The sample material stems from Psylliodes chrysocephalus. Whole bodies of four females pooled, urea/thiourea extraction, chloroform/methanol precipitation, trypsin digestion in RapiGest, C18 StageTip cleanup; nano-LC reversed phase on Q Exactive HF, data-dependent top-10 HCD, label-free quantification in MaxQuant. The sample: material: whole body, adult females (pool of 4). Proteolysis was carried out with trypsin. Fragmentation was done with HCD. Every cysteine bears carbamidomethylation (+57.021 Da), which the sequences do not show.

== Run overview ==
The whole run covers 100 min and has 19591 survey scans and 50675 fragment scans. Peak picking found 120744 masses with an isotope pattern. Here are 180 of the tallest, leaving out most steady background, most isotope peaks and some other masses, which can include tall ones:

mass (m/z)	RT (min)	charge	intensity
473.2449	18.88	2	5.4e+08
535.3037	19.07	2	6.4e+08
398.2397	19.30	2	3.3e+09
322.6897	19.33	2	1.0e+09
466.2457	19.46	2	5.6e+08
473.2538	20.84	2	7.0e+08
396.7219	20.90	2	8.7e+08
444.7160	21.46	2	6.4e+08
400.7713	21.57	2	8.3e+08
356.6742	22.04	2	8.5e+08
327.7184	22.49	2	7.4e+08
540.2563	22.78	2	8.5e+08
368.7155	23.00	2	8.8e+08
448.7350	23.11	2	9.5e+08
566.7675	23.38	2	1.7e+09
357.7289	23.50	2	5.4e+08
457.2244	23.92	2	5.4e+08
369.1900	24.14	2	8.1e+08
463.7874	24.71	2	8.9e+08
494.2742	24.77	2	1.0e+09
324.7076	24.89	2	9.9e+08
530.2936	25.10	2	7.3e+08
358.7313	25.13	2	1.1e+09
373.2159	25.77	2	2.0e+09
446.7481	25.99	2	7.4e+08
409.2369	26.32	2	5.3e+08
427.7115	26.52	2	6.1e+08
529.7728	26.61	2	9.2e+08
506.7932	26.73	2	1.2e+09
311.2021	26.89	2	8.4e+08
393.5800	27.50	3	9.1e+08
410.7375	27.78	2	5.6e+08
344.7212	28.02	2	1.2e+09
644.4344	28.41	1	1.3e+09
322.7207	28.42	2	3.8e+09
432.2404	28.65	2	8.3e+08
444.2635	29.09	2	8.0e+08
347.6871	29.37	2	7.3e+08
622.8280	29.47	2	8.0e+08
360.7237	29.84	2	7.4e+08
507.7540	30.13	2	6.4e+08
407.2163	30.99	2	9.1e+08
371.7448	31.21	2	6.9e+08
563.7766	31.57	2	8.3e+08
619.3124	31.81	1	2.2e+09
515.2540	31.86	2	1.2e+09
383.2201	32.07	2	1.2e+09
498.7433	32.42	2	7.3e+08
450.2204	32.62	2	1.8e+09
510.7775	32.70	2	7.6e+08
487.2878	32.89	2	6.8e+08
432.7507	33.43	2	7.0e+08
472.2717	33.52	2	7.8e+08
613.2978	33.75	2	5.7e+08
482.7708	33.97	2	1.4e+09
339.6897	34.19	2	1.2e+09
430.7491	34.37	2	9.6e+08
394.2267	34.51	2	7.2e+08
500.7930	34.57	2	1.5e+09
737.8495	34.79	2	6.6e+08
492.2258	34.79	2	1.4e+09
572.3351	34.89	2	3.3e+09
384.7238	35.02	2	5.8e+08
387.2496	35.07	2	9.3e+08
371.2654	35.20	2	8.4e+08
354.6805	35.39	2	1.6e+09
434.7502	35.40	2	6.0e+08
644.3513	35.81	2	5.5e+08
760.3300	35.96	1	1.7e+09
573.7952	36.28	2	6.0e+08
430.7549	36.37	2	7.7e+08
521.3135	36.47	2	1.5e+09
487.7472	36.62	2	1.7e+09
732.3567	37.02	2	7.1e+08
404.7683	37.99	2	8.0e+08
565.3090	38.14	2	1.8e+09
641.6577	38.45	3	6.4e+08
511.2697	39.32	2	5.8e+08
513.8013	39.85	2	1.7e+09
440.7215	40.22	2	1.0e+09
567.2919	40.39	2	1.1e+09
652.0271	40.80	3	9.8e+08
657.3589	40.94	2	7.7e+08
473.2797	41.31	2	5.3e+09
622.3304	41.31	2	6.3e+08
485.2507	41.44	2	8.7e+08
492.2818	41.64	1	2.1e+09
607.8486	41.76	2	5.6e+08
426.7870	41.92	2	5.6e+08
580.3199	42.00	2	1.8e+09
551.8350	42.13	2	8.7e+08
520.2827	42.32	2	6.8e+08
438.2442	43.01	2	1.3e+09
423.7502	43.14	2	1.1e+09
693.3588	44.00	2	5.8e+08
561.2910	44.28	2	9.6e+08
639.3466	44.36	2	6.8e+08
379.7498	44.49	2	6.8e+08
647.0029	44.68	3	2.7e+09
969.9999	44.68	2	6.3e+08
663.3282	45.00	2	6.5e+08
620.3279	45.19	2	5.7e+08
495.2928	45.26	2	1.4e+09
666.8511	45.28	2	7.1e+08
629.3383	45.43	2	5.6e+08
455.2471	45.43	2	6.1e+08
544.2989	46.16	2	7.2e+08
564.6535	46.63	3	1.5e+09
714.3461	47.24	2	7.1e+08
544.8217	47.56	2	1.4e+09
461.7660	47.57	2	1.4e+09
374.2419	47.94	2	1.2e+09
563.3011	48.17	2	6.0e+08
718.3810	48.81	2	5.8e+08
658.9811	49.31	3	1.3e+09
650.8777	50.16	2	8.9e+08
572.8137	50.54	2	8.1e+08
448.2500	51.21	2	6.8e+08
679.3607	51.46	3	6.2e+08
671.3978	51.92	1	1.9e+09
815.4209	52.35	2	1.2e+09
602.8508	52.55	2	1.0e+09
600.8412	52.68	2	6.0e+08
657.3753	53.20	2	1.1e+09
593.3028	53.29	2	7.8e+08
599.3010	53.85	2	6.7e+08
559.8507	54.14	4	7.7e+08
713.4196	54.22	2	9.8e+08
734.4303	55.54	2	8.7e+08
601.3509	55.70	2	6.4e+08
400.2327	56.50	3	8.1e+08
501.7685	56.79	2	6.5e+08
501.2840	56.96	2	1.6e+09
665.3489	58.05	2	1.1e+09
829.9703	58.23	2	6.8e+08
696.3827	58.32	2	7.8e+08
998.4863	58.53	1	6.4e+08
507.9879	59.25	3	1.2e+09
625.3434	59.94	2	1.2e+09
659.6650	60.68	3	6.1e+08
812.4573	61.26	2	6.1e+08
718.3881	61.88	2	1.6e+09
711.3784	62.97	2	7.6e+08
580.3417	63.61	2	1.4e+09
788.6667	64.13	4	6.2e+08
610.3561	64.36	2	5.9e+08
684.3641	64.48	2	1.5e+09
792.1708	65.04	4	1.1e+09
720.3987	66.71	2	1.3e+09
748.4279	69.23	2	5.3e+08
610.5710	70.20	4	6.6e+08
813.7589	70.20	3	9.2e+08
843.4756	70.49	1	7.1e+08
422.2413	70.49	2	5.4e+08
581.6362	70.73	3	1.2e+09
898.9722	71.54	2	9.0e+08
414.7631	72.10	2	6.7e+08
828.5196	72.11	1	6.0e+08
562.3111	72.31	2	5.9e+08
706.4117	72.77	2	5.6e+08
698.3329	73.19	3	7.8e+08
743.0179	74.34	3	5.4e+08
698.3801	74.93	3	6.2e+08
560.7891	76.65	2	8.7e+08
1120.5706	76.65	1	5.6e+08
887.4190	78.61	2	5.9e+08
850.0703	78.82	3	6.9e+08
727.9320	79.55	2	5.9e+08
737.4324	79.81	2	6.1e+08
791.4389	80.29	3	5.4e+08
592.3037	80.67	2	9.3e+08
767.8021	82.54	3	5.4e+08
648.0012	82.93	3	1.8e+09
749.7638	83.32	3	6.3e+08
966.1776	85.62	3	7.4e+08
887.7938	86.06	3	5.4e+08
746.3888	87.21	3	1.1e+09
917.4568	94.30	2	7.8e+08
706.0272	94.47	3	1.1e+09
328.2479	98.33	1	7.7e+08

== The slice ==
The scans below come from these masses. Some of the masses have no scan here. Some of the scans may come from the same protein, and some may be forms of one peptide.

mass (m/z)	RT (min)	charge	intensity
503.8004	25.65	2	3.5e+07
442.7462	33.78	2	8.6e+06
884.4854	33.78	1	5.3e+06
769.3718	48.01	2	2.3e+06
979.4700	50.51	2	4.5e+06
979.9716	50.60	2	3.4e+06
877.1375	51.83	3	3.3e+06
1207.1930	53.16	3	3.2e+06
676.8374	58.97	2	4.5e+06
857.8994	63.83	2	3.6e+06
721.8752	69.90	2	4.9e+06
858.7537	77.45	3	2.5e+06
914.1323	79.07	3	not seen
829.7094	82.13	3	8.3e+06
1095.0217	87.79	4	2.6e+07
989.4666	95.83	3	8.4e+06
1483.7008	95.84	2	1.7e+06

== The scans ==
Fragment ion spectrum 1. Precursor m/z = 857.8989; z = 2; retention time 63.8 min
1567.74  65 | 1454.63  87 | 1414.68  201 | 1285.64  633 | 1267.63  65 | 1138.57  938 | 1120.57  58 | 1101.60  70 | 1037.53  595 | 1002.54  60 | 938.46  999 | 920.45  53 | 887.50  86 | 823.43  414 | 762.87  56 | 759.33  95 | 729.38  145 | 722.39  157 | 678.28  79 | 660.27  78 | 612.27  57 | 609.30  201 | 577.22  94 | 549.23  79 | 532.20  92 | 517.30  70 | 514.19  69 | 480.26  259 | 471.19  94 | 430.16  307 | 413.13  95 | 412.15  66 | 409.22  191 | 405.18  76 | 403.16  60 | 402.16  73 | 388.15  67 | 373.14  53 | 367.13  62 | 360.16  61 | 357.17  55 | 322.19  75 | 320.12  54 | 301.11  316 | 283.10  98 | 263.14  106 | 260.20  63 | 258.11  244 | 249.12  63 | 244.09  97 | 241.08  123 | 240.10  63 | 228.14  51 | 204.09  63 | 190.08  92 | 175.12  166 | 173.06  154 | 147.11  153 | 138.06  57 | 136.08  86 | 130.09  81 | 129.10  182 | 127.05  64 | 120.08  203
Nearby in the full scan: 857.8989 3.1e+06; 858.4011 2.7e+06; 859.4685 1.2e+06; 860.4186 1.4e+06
Peak assignments: 175.12 [y1], 322.19 [y2], 409.22 [y3], 480.26 [y4], 609.30 [y5], 722.39 [y6], 823.43 [y7], 938.46 [y8], 1037.53 [y9], 1138.57 [y10], 1285.64 [y11], 1414.68 [y12], 173.06 [b2], 301.11 [b3], 430.16 [b4], 577.22 [b5], 920.45 [y8-H2O], 1120.57 [y10-H2O], 1267.63 [y11-H2O], 762.87 [y13-H2O^2], 283.10 [b3-H2O], 412.15 [b4-H2O], 413.13 [b4-NH3], 660.27 [b6-H2O], 759.33 [b7-H2O], 402.16 [a4], 549.23 [a5], 244.09 [int(DQ)], 249.12 [int(FT)], 373.14 [int(DQE)], 405.18 [int(QEF)], 120.08 [F immonium]
Candidate: GDQEFTVDTLEASFR
Estimated confidence: 99%
Protein: Translocon-associated protein subunit alpha (PSYICH_LOCUS10644, A0A9P0GBL5)

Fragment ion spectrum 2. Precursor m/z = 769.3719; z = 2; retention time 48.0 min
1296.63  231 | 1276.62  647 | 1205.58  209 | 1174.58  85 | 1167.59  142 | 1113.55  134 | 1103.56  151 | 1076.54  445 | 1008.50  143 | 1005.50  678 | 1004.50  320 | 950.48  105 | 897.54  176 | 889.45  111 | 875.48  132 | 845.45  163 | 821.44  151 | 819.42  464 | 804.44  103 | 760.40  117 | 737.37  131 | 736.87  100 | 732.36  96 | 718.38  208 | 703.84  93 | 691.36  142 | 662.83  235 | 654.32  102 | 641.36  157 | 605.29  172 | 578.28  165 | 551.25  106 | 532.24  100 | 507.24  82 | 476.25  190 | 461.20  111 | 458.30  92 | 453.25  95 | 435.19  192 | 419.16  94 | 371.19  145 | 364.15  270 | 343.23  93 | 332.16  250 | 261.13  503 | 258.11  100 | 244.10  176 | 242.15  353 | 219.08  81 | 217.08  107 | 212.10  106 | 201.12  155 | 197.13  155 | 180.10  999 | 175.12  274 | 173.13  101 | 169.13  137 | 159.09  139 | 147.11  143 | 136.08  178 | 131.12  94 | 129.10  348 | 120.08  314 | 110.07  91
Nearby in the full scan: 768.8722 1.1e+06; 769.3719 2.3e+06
Peak assignments: 147.11 [y1], 889.45 [y8], 1004.50 [y9], 1103.56 [y10], 1174.58 [y11], 217.08 [b2], 364.15 [b3], 435.19 [b4], 129.10 [y1-H2O], 120.08 [F immonium]
Candidate: TDFAVDEGSQDLLK
Estimated confidence: 90%
Protein: Serine protease snake-like (PSYICH_LOCUS2599, A0A9P0CD42)
Likely also present: LM[+15.9949]AEAWTLEATER, 2+, precursor 768.87. Ions: 175.12 [y1], 261.13 [b2], 332.16 [b3], 461.20 [b4], 476.25 [y4], 532.24 [b5], 718.38 [y6], 819.42 [y7], 1005.50 [y8], 1076.54 [y9], 1205.58 [y10], 1276.62 [y11]

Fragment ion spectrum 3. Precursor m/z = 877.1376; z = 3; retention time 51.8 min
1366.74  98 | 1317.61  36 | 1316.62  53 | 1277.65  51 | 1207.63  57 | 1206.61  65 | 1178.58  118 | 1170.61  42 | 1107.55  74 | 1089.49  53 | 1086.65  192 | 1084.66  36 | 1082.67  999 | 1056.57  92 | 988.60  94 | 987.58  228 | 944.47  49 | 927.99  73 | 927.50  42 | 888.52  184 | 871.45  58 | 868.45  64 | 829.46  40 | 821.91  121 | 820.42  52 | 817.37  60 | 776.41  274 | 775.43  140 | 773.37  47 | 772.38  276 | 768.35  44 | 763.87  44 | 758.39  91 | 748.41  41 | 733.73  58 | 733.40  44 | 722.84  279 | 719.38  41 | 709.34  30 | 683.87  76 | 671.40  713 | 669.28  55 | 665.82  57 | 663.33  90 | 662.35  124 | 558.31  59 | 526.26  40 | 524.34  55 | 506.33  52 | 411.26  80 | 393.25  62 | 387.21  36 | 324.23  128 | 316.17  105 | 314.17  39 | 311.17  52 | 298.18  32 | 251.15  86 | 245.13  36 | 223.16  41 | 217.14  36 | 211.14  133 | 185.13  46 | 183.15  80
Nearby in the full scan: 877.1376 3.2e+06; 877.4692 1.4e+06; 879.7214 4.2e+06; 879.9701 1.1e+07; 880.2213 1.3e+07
Peak assignments: 662.35 [y6], 775.43 [y7], 888.52 [y8], 987.58 [y9], 1086.65 [y10], 927.50 [y17^2], 251.15 [b2], 526.26 [b5], 663.33 [b6], 776.41 [b7], 665.82 [b12^2], 722.84 [b13^2], 772.38 [b14^2], 821.91 [b15^2], 871.45 [b16^2], 927.99 [b17^2], 758.39 [b7-H2O], 763.87 [b14-NH3^2], 223.16 [a2], 748.41 [a7], 324.23 [int(IPL)], 669.28 [int(PLNDDN)]
Candidate: HLTSSHIPLNDDNVVVLITNSNVK
Estimated confidence: 90%
Protein: Galactokinase (PSYICH_LOCUS10399, A0A9P0GC15)

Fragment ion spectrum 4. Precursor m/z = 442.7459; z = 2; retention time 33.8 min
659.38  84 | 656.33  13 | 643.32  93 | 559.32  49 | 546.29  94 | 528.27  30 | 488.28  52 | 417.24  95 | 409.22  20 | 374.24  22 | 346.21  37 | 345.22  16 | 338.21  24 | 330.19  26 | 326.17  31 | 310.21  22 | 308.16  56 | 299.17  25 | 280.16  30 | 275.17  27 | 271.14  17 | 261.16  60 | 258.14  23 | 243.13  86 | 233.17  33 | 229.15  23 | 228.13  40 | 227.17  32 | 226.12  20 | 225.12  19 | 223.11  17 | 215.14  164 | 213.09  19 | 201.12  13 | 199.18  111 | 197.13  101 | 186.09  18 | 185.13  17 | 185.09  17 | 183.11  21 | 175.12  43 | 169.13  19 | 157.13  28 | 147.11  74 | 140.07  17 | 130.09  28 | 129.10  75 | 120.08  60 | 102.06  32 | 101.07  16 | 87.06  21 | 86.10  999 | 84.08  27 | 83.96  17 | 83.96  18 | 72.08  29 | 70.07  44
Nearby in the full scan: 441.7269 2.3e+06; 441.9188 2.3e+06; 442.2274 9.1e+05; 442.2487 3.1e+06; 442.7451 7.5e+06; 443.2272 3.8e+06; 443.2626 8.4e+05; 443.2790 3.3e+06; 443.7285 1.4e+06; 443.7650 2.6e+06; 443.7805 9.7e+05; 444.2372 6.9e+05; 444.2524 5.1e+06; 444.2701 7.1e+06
Peak assignments: 147.11 [y1], 261.16 [y2], 374.24 [y3], 488.28 [y4], 559.32 [y5], 280.16 [y5^2], 213.09 [b2], 326.17 [b3], 129.10 [y1-H2O], 130.09 [y1-NH3], 308.16 [b3-H2O], 185.09 [a2], 157.13 [int(LA-CO)], 185.13 [int(LA)], 186.09 [int(AN)], 197.13 [int(TL-H2O)], 215.14 [int(TL)], 228.13 [int(NL)], 299.17 [int(LAN)], 84.08 [K-NH3 immonium], 86.10 [L/I immonium], 87.06 [N immonium], 101.07 [Q immonium]
Candidate: [-17.0265]-QTLANLNK
Estimated confidence: 99%
Protein: Translocon-associated protein subunit alpha (PSYICH_LOCUS10644, A0A9P0GBL5)

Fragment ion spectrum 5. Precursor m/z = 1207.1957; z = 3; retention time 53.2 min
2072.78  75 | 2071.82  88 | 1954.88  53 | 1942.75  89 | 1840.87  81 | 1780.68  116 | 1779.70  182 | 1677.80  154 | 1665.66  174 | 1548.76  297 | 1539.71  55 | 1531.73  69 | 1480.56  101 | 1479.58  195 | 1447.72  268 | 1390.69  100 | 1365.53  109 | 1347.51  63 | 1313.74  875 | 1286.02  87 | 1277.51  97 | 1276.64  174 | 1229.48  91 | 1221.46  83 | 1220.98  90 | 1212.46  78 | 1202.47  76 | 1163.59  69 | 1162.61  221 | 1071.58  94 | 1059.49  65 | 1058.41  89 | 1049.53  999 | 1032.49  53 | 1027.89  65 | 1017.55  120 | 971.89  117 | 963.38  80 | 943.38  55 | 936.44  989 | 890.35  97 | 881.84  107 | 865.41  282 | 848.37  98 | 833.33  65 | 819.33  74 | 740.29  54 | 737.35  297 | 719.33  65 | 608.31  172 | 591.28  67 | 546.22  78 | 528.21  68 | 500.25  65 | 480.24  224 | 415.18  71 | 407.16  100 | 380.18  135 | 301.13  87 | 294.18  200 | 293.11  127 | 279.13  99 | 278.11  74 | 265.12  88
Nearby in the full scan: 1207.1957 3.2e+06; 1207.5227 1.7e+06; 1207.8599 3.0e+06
Peak assignments: 294.18 [y2], 480.24 [y4], 608.31 [y5], 737.35 [y6], 865.41 [y7], 936.44 [y8], 1049.53 [y9], 1162.61 [y10], 1276.64 [y11], 1390.69 [y12], 1447.72 [y13], 1548.76 [y14], 1677.80 [y15], 1840.87 [y16], 293.11 [b2], 407.16 [b3], 1058.41 [b9], 1202.47 [b11], 1365.53 [b12], 1479.58 [b13], 740.29 [b13^2], 1665.66 [b14], 833.33 [b14^2], 1779.70 [b15], 890.35 [b15^2], 1942.75 [b16], 971.89 [b16^2], 2071.82 [b17], 1229.48 [b21^2], 1286.02 [b22^2], 591.28 [y5-NH3], 719.33 [y6-H2O], 848.37 [y7-NH3], 1032.49 [y9-NH3], 1531.73 [y14-NH3], 1347.51 [b12-H2O], 881.84 [b15-NH3^2], 963.38 [b16-NH3^2], 1027.89 [b17-NH3^2], 1220.98 [b21-NH3^2], 1277.51 [b22-NH3^2], 265.12 [a2], 278.11 [int(YN)], 301.13 [int(NW)]
Candidate: YENEGVNHDGSYNWNYETGNNIIAQEQGEFK
Estimated confidence: 99%
Protein: Uncharacterized protein (PSYICH_LOCUS5610, A0A9P0CM35)

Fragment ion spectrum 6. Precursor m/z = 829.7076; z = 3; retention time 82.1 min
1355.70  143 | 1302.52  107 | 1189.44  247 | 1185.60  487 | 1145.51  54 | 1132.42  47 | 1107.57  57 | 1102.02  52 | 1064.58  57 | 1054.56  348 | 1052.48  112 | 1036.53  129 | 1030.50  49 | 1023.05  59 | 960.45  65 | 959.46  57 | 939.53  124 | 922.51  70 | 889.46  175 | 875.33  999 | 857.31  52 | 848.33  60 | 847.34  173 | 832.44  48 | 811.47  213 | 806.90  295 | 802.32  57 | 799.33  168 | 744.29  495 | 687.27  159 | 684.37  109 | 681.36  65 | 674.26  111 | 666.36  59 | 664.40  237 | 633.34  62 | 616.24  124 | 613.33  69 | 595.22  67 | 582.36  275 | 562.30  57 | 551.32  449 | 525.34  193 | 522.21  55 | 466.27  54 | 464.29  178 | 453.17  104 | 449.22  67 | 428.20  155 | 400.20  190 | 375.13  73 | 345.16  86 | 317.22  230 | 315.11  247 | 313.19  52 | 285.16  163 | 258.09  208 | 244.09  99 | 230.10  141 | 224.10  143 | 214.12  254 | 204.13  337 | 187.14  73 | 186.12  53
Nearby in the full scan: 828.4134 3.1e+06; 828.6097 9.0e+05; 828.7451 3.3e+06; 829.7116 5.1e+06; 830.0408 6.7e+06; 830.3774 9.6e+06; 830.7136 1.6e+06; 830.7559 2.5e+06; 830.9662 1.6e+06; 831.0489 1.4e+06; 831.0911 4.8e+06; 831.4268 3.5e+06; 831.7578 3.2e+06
Peak assignments: 204.13 [y2], 317.22 [y3], 464.29 [y4], 551.32 [y5], 664.40 [y6], 811.47 [y7], 939.53 [y8], 1054.56 [y9], 1185.60 [y10], 1355.70 [y12], 806.90 [y14^2], 453.17 [b4], 616.24 [b5], 687.27 [b6], 744.29 [b7], 875.33 [b8], 1132.42 [b10], 1189.44 [b11], 595.22 [b11^2], 1302.52 [b12], 186.12 [y2-H2O], 847.34 [a8], 230.10 [int(PC-CO)], 244.09 [int(DQ)], 258.09 [int(PC)], 315.11 [int(PCG)], 375.13 [int(MDQ)], 428.20 [int(PCGI)], 674.26 [int(PCGIMD)]
Candidate: AEHDYAGMPCGIMDQFISFLGK
Estimated confidence: 99%
Protein: Galactokinase (PSYICH_LOCUS10399, A0A9P0GC15)

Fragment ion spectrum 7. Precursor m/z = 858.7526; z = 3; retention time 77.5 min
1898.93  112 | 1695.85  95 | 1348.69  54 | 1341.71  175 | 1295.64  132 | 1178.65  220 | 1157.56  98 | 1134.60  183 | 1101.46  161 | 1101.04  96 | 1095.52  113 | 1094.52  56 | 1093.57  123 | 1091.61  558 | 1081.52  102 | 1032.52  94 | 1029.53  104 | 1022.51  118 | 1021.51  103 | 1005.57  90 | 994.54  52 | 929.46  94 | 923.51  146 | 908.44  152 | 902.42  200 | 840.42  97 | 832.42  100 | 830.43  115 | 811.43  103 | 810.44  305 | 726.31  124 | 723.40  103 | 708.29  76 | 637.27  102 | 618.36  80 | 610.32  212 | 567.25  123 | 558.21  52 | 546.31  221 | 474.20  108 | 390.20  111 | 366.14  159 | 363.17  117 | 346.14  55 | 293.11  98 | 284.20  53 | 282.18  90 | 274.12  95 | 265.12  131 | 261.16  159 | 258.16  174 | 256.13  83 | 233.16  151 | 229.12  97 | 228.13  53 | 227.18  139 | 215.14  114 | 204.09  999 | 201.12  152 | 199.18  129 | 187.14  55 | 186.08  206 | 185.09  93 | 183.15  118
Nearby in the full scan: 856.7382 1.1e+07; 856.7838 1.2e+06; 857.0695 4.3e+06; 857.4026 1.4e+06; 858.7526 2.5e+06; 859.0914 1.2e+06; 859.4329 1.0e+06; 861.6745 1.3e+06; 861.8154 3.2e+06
Peak assignments: 610.32 [y6], 723.40 [y7], 810.44 [y8], 923.51 [y9], 994.54 [y10], 1091.61 [y11], 546.31 [y11^2], 1178.65 [y12], 1341.71 [y13], 293.11 [b2], 726.31 [b6], 201.12 [y2-NH3], 1032.52 [y19-H2O^2], 346.14 [b3-H2O], 474.20 [b4-H2O], 637.27 [b5-H2O], 708.29 [b6-H2O], 1101.46 [b9-H2O], 265.12 [a2], 256.13 [int(SPA)], 282.18 [int(PAL)], 363.17 [int(YAQ)]
Candidate: EYAQYAYETIYSPALSLGSTFAK selected as M+1
Estimated confidence: 90%
Protein: Serine protease snake-like (PSYICH_LOCUS2599, A0A9P0CD42)

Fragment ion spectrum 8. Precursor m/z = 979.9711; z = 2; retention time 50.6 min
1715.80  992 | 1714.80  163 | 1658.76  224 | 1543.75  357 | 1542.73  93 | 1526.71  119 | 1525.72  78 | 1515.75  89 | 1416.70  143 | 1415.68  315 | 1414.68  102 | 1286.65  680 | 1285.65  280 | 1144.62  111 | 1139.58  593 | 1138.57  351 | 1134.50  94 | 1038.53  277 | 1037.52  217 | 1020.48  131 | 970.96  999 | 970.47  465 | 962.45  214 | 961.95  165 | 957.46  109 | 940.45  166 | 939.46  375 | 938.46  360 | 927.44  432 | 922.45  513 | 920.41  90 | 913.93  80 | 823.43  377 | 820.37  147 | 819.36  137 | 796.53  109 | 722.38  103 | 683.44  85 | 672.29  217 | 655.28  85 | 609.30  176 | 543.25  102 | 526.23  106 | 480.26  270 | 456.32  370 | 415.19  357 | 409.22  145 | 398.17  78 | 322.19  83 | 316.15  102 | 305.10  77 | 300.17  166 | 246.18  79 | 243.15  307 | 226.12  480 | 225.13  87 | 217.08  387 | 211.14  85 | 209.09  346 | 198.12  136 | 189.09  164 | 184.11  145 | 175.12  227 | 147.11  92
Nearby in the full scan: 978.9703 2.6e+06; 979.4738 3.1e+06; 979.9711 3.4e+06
Peak assignments: 175.12 [y1], 322.19 [y2], 409.22 [y3], 480.26 [y4], 609.30 [y5], 722.38 [y6], 823.43 [y7], 938.46 [y8], 1037.52 [y9], 1138.57 [y10], 1285.65 [y11], 1414.68 [y12], 1542.73 [y13], 1714.80 [y15], 243.15 [b2], 300.17 [b3], 415.19 [b4], 543.25 [b5], 672.29 [b6], 819.36 [b7], 920.41 [b8], 1134.50 [b10], 1020.48 [y9-NH3], 1525.72 [y13-NH3], 225.13 [b2-H2O], 226.12 [b2-NH3], 398.17 [b4-NH3], 526.23 [b5-NH3], 316.15 [int(TVD)], 820.37 [b7 13C], 939.46 [y8 13C], 1038.53 [y9 13C], 1139.58 [y10 13C], 1286.65 [y11 13C], 1415.68 [y12 13C], 1526.71 [y13-NH3 13C], 1715.80 [y15 13C]
Candidate: NKGDQEFTVDTLEASFR selected as M+2
Estimated confidence: 99%
Protein: Translocon-associated protein subunit alpha (PSYICH_LOCUS10644, A0A9P0GBL5)

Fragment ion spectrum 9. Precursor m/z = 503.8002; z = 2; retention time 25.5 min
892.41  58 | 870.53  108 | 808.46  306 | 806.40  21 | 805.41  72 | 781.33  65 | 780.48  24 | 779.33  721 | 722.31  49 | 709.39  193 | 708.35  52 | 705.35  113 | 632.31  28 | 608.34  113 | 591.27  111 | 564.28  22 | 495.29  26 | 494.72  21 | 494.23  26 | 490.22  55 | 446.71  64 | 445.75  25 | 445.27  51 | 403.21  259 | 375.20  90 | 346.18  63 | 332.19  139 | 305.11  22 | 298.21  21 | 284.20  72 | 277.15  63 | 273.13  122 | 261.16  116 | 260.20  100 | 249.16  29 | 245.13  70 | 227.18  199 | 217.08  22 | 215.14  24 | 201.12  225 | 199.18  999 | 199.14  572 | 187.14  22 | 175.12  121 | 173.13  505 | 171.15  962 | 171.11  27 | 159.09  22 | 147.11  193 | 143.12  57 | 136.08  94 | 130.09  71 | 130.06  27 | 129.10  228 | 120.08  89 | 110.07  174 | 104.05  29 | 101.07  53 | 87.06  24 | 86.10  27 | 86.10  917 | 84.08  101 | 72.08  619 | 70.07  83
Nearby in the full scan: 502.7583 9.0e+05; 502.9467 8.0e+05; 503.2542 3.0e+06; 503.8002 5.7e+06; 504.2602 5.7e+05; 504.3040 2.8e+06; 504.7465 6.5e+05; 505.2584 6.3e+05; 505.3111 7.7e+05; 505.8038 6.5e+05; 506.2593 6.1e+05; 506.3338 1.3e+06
Peak assignments: 147.11 [y1], 261.16 [y2], 332.19 [y3], 445.27 [y4], 608.34 [y5], 709.39 [y6], 808.46 [y7], 199.14 [b2], 298.21 [b3], 129.10 [y1-H2O], 130.09 [y1-NH3], 445.75 [y8-NH3^2], 171.15 [a2], 495.29 [p-NH3^2], 173.13 [int(VT-CO)], 201.12 [int(VT)], 249.16 [int(YI-CO)], 277.15 [int(YI)], 72.08 [V immonium], 84.08 [K-NH3 immonium], 86.10 [L/I immonium], 87.06 [N immonium], 136.08 [Y immonium]
Candidate: VVVTYIANK
Estimated confidence: 99%
Protein: Uncharacterized protein (PSYICH_LOCUS5610, A0A9P0CM35)

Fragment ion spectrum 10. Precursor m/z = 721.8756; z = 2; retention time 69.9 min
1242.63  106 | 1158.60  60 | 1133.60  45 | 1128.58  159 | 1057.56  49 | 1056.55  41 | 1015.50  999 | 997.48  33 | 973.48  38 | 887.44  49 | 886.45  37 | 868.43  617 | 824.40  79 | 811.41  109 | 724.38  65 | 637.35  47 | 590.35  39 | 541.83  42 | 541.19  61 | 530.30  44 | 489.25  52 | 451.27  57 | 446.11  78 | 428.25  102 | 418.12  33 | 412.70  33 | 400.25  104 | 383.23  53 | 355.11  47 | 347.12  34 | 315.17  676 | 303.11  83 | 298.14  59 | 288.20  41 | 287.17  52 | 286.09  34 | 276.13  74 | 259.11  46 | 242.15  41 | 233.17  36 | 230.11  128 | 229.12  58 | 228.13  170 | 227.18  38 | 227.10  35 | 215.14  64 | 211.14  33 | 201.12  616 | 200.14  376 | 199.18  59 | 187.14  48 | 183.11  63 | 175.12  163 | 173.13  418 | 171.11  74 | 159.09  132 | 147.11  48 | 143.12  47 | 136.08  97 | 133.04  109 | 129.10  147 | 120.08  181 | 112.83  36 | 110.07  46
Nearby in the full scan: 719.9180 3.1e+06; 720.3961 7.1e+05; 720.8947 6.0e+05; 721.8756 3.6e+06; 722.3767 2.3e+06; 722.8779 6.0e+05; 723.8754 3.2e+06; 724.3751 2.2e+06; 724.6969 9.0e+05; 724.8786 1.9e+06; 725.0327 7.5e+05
Peak assignments: 175.12 [y1], 288.20 [y2], 451.27 [y3], 637.35 [y4], 724.38 [y5], 811.41 [y6], 868.43 [y7], 1015.50 [y8], 1128.58 [y9], 1242.63 [y10], 201.12 [b2], 315.17 [b3], 428.25 [b4], 997.48 [y8-H2O], 183.11 [b2-H2O], 298.14 [b3-NH3], 173.13 [a2], 287.17 [a3], 400.25 [a4], 200.14 [int(LN-CO)], 228.13 [int(LN)], 120.08 [F immonium], 136.08 [Y immonium], 159.09 [W immonium]
Candidate: SLNIFGSSWYIR
Estimated confidence: 99%
Protein: V-type proton ATPase subunit a (PSYICH_LOCUS12920, A0A9P0GKD2)

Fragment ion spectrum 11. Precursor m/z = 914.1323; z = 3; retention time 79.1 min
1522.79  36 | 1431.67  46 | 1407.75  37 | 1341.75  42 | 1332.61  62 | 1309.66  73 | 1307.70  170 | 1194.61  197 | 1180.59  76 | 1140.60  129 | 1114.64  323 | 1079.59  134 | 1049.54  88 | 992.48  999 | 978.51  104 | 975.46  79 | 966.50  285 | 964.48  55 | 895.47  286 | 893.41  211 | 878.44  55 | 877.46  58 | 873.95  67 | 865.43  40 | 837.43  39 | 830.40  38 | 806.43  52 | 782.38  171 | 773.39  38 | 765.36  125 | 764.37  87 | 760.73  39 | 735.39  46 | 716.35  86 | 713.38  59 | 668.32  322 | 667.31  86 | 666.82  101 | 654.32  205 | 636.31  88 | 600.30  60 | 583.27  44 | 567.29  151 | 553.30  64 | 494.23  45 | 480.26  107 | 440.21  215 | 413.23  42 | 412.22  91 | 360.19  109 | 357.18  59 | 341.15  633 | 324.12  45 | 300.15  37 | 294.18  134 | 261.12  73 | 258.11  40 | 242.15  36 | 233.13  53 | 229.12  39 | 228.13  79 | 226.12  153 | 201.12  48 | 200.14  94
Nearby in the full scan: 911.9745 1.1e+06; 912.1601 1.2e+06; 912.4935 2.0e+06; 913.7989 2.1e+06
Peak assignments: 294.18 [y2], 480.26 [y3], 567.29 [y4], 654.32 [y5], 782.38 [y6], 895.47 [y7], 966.50 [y8], 1079.59 [y9], 1194.61 [y10], 1307.70 [y11], 873.95 [y15^2], 228.13 [b2], 357.18 [b3], 636.31 [b6], 764.37 [b7], 893.41 [b8], 992.48 [b9], 1332.61 [b12], 666.82 [b12^2], 1431.67 [b13], 716.35 [b13^2], 830.40 [b15^2], 765.36 [y6-NH3], 877.46 [y7-H2O], 878.44 [y7-NH3], 865.43 [y15-NH3^2], 975.46 [b9-NH3], 600.30 [b11-H2O^2], 200.14 [a2], 964.48 [a9], 201.12 [int(EV-CO)], 226.12 [int(PQ)], 229.12 [int(EV)], 242.15 [int(LQ)], 258.11 [int(QE)], 300.15 [int(DLA)], 341.15 [int(PQD)], 440.21 [int(VPQD)], 494.23 [int(HQEV)], 553.30 [int(PQDVL)], 668.32 [int(PQDVLD)]
Candidate: NLEAAHQEVPQDVLDLALQSSWFK selected as M+2
Estimated confidence: 99%
Protein: RNA helicase (PSYICH_LOCUS7505, A0A9P0CSN3)

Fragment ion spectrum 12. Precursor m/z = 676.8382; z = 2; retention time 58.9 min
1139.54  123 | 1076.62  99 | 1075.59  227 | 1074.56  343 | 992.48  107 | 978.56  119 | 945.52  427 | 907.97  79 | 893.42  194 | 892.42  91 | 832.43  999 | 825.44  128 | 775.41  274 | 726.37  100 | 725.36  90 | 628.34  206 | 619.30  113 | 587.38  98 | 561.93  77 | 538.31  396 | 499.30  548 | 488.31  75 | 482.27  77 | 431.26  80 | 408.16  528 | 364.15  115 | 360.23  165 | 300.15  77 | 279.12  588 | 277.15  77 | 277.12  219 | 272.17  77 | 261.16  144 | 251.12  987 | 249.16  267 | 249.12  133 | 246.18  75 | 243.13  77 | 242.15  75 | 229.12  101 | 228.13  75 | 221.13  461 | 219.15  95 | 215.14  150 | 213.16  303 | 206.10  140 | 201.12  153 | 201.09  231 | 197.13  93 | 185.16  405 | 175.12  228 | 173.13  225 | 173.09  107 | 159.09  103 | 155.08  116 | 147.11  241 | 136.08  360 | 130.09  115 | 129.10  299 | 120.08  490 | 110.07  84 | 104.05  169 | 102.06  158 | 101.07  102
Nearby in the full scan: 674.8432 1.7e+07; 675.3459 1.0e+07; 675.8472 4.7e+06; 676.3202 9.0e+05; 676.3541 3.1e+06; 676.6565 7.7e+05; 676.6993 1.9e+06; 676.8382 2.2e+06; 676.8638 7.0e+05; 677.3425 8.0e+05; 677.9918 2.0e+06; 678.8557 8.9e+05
Peak assignments: 175.12 [y1], 499.30 [y4], 628.34 [y5], 775.41 [y6], 832.43 [y7], 945.52 [y8], 1074.56 [y9], 279.12 [b2], 408.16 [b3], 482.27 [y4-NH3], 251.12 [a2], 215.14 [int(EL-CO)], 228.13 [int(QV)], 243.13 [int(EL)], 249.12 [int(FE-CO)], 277.12 [int(FE)], 300.15 [int(ELG)], 101.07 [Q immonium], 102.06 [E immonium], 104.05 [M immonium], 120.08 [F immonium]
Candidate: MFELGFEPQVR
Estimated confidence: 99%
Protein: RNA helicase (PSYICH_LOCUS7505, A0A9P0CSN3)

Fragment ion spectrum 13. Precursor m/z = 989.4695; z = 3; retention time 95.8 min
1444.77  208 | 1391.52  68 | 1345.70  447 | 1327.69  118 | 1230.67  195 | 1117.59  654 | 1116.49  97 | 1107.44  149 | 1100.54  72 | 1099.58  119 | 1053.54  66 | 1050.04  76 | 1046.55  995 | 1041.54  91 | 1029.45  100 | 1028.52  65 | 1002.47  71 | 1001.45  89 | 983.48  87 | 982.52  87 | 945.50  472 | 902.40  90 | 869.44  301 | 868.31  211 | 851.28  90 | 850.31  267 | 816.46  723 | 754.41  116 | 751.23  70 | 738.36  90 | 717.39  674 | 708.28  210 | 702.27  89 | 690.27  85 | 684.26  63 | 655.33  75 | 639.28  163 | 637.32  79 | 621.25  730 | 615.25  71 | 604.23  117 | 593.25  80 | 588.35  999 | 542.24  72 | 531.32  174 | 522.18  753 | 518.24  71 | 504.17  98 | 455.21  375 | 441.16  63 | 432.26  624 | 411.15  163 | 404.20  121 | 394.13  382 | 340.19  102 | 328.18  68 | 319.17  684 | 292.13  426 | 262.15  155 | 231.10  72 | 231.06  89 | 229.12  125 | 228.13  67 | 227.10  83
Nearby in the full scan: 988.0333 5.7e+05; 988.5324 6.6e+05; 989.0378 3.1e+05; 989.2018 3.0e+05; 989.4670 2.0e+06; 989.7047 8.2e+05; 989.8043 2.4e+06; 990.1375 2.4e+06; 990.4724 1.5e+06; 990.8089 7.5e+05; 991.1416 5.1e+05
Peak assignments: 262.15 [y2], 319.17 [y3], 432.26 [y4], 531.32 [y5], 588.35 [y6], 717.39 [y7], 816.46 [y8], 945.50 [y9], 1046.55 [y10], 1117.59 [y11], 1230.67 [y12], 1345.70 [y13], 1444.77 [y14], 1050.04 [y20^2], 231.06 [b2], 394.13 [b3], 522.18 [b4], 621.25 [b5], 708.28 [b6], 868.31 [b7], 1099.58 [y11-H2O], 1327.69 [y13-H2O], 1041.54 [y20-NH3^2], 604.23 [b5-NH3], 690.27 [b6-H2O], 850.31 [b7-H2O], 851.28 [b7-NH3], 227.10 [int(PE)], 228.13 [int(QV)], 229.12 [int(LD)], 231.10 [int(TE)], 292.13 [int(YQ)], 328.18 [int(LVD)], 340.19 [int(PEL)], 455.21 [int(PELD)], 655.33 [int(PELDSL)]
Candidate: DDYQVSCPELDSLVDLATEVEGVLGSR
Estimated confidence: 99%
Protein: Galactokinase (PSYICH_LOCUS10399, A0A9P0GC15)

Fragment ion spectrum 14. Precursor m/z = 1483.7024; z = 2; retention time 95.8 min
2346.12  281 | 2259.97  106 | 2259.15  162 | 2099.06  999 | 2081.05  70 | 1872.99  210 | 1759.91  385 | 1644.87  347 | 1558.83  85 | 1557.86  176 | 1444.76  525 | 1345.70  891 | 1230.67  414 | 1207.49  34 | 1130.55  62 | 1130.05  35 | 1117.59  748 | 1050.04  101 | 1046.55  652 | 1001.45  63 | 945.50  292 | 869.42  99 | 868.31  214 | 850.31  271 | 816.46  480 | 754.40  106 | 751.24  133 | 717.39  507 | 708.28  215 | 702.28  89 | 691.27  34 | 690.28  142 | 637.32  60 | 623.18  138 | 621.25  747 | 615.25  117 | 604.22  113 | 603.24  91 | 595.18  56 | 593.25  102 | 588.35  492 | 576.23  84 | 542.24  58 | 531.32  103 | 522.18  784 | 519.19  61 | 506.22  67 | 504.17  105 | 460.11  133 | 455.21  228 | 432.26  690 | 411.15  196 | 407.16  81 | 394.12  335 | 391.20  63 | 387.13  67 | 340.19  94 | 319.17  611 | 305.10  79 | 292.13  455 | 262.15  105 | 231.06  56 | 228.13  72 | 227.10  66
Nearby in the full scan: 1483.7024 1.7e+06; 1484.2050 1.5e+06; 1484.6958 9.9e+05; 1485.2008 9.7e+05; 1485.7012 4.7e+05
The same neutral mass as scan 13, in a different charge state and at about the same time. The peaks in common include scan 13's y8, y9, y10, y11, y12, y13, y14 and y20^2.
Peak assignments: 262.15 [y2], 319.17 [y3], 432.26 [y4], 531.32 [y5], 588.35 [y6], 717.39 [y7], 816.46 [y8], 945.50 [y9], 1046.55 [y10], 1117.59 [y11], 1230.67 [y12], 1345.70 [y13], 1444.76 [y14], 1557.86 [y15], 1644.87 [y16], 1759.91 [y17], 1872.99 [y18], 1050.04 [y20^2], 231.06 [b2], 394.12 [b3], 522.18 [b4], 621.25 [b5], 708.28 [b6], 868.31 [b7], 1207.49 [b10], 504.17 [b4-H2O], 603.24 [b5-H2O], 604.22 [b5-NH3], 690.28 [b6-H2O], 850.31 [b7-H2O], 593.25 [a5], 227.10 [int(PE)], 228.13 [int(QV)], 292.13 [int(YQ)], 340.19 [int(PEL)], 387.13 [int(CPE)], 391.20 [int(YQV)], 407.16 [int(DYQ)], 455.21 [int(PELD)], 506.22 [int(DYQV)], 542.24 [int(PELDS)]
Candidate: DDYQVSCPELDSLVDLATEVEGVLGSR
Estimated confidence: 99%
Protein: Galactokinase (PSYICH_LOCUS10399, A0A9P0GC15)

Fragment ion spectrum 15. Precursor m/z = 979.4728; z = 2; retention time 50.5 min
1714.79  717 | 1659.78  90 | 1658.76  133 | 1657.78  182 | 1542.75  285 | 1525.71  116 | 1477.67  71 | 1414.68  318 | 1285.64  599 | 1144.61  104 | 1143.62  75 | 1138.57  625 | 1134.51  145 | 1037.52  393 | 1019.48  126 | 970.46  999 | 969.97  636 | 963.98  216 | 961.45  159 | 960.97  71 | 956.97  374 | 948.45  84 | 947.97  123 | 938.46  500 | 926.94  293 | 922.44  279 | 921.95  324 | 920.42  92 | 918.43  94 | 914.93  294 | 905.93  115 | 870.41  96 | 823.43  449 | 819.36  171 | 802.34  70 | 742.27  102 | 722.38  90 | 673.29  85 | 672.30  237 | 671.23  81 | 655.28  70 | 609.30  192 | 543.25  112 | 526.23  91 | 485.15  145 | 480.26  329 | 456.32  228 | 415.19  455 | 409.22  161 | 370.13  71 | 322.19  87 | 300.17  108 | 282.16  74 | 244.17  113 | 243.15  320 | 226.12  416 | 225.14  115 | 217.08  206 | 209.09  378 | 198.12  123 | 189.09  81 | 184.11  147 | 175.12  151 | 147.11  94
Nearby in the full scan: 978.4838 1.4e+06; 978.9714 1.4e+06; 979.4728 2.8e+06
Peak assignments: 175.12 [y1], 322.19 [y2], 409.22 [y3], 480.26 [y4], 609.30 [y5], 722.38 [y6], 823.43 [y7], 938.46 [y8], 1037.52 [y9], 1138.57 [y10], 1285.64 [y11], 1414.68 [y12], 1542.75 [y13], 1657.78 [y14], 1714.79 [y15], 921.95 [y16^2], 243.15 [b2], 300.17 [b3], 415.19 [b4], 543.25 [b5], 672.30 [b6], 819.36 [b7], 920.42 [b8], 1019.48 [b9], 1134.51 [b10], 1477.67 [b13], 1525.71 [y13-NH3], 225.14 [b2-H2O], 226.12 [b2-NH3], 282.16 [b3-H2O], 526.23 [b5-NH3], 655.28 [b6-NH3], 802.34 [b7-NH3], 969.97 [p-H2O^2], 970.46 [p-NH3^2], 189.09 [int(DT-CO)], 217.08 [int(DT)]
Candidate: NKGDQEFTVDTLEASFR selected as M+1
Estimated confidence: 99%
Protein: Translocon-associated protein subunit alpha (PSYICH_LOCUS10644, A0A9P0GBL5)

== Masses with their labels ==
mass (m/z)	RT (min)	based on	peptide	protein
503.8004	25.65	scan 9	VVVTYIANK	Uncharacterized protein (A0A9P0CM35)
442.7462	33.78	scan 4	[-17.0265]-QTLANLNK	Translocon-associated protein subunit alpha (A0A9P0GBL5)
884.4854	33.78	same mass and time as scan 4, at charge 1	[-17.0265]-QTLANLNK	Translocon-associated protein subunit alpha (A0A9P0GBL5)
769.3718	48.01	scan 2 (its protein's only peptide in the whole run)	TDFAVDEGSQDLLK	Serine protease snake-like (A0A9P0CD42) (rests on one peptide)
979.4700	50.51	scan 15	NKGDQEFTVDTLEASFR selected as M+1	Translocon-associated protein subunit alpha (A0A9P0GBL5)
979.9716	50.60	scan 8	NKGDQEFTVDTLEASFR selected as M+2	Translocon-associated protein subunit alpha (A0A9P0GBL5)
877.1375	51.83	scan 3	HLTSSHIPLNDDNVVVLITNSNVK	Galactokinase (A0A9P0GC15)
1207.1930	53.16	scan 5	YENEGVNHDGSYNWNYETGNNIIAQEQGEFK	Uncharacterized protein (A0A9P0CM35)
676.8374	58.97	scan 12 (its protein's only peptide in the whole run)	MFELGFEPQVR	RNA helicase (A0A9P0CSN3) (rests on one peptide)
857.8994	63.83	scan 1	GDQEFTVDTLEASFR	Translocon-associated protein subunit alpha (A0A9P0GBL5)
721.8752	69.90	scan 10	SLNIFGSSWYIR	V-type proton ATPase subunit a (A0A9P0GKD2)
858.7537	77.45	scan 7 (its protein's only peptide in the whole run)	EYAQYAYETIYSPALSLGSTFAK selected as M+1	Serine protease snake-like (A0A9P0CD42) (rests on one peptide)
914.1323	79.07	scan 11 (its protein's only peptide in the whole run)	NLEAAHQEVPQDVLDLALQSSWFK selected as M+2	RNA helicase (A0A9P0CSN3) (rests on one peptide)
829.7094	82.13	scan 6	AEHDYAGMPCGIMDQFISFLGK	Galactokinase (A0A9P0GC15)
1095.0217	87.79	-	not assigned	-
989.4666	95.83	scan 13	DDYQVSCPELDSLVDLATEVEGVLGSR	Galactokinase (A0A9P0GC15)
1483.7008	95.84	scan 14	DDYQVSCPELDSLVDLATEVEGVLGSR	Galactokinase (A0A9P0GC15)

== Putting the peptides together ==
- Scans 1, 4, 8 and 15: 3 peptides of Translocon-associated protein subunit alpha (PSYICH_LOCUS10644, A0A9P0GBL5). These scans cover residues 98-114 and 258-265 of its 291 residues.
- Scans 2 and 7: 2 peptides of Serine protease snake-like (PSYICH_LOCUS2599, A0A9P0CD42). These scans cover residues 124-146 and 289-302 of its 410 residues.
- Scans 3, 6, 13 and 14: 3 peptides of Galactokinase (PSYICH_LOCUS10399, A0A9P0GC15). These scans cover residues 178-199, 210-233 and 322-348 of its 397 residues.
- Scans 5 and 9: 2 peptides of Uncharacterized protein (PSYICH_LOCUS5610, A0A9P0CM35). These scans cover residues 33-63 and 89-97 of its 274 residues.
- Scans 11 and 12: 2 peptides of RNA helicase (PSYICH_LOCUS7505, A0A9P0CSN3). These scans cover residues 391-401 and 595-618 of its 700 residues.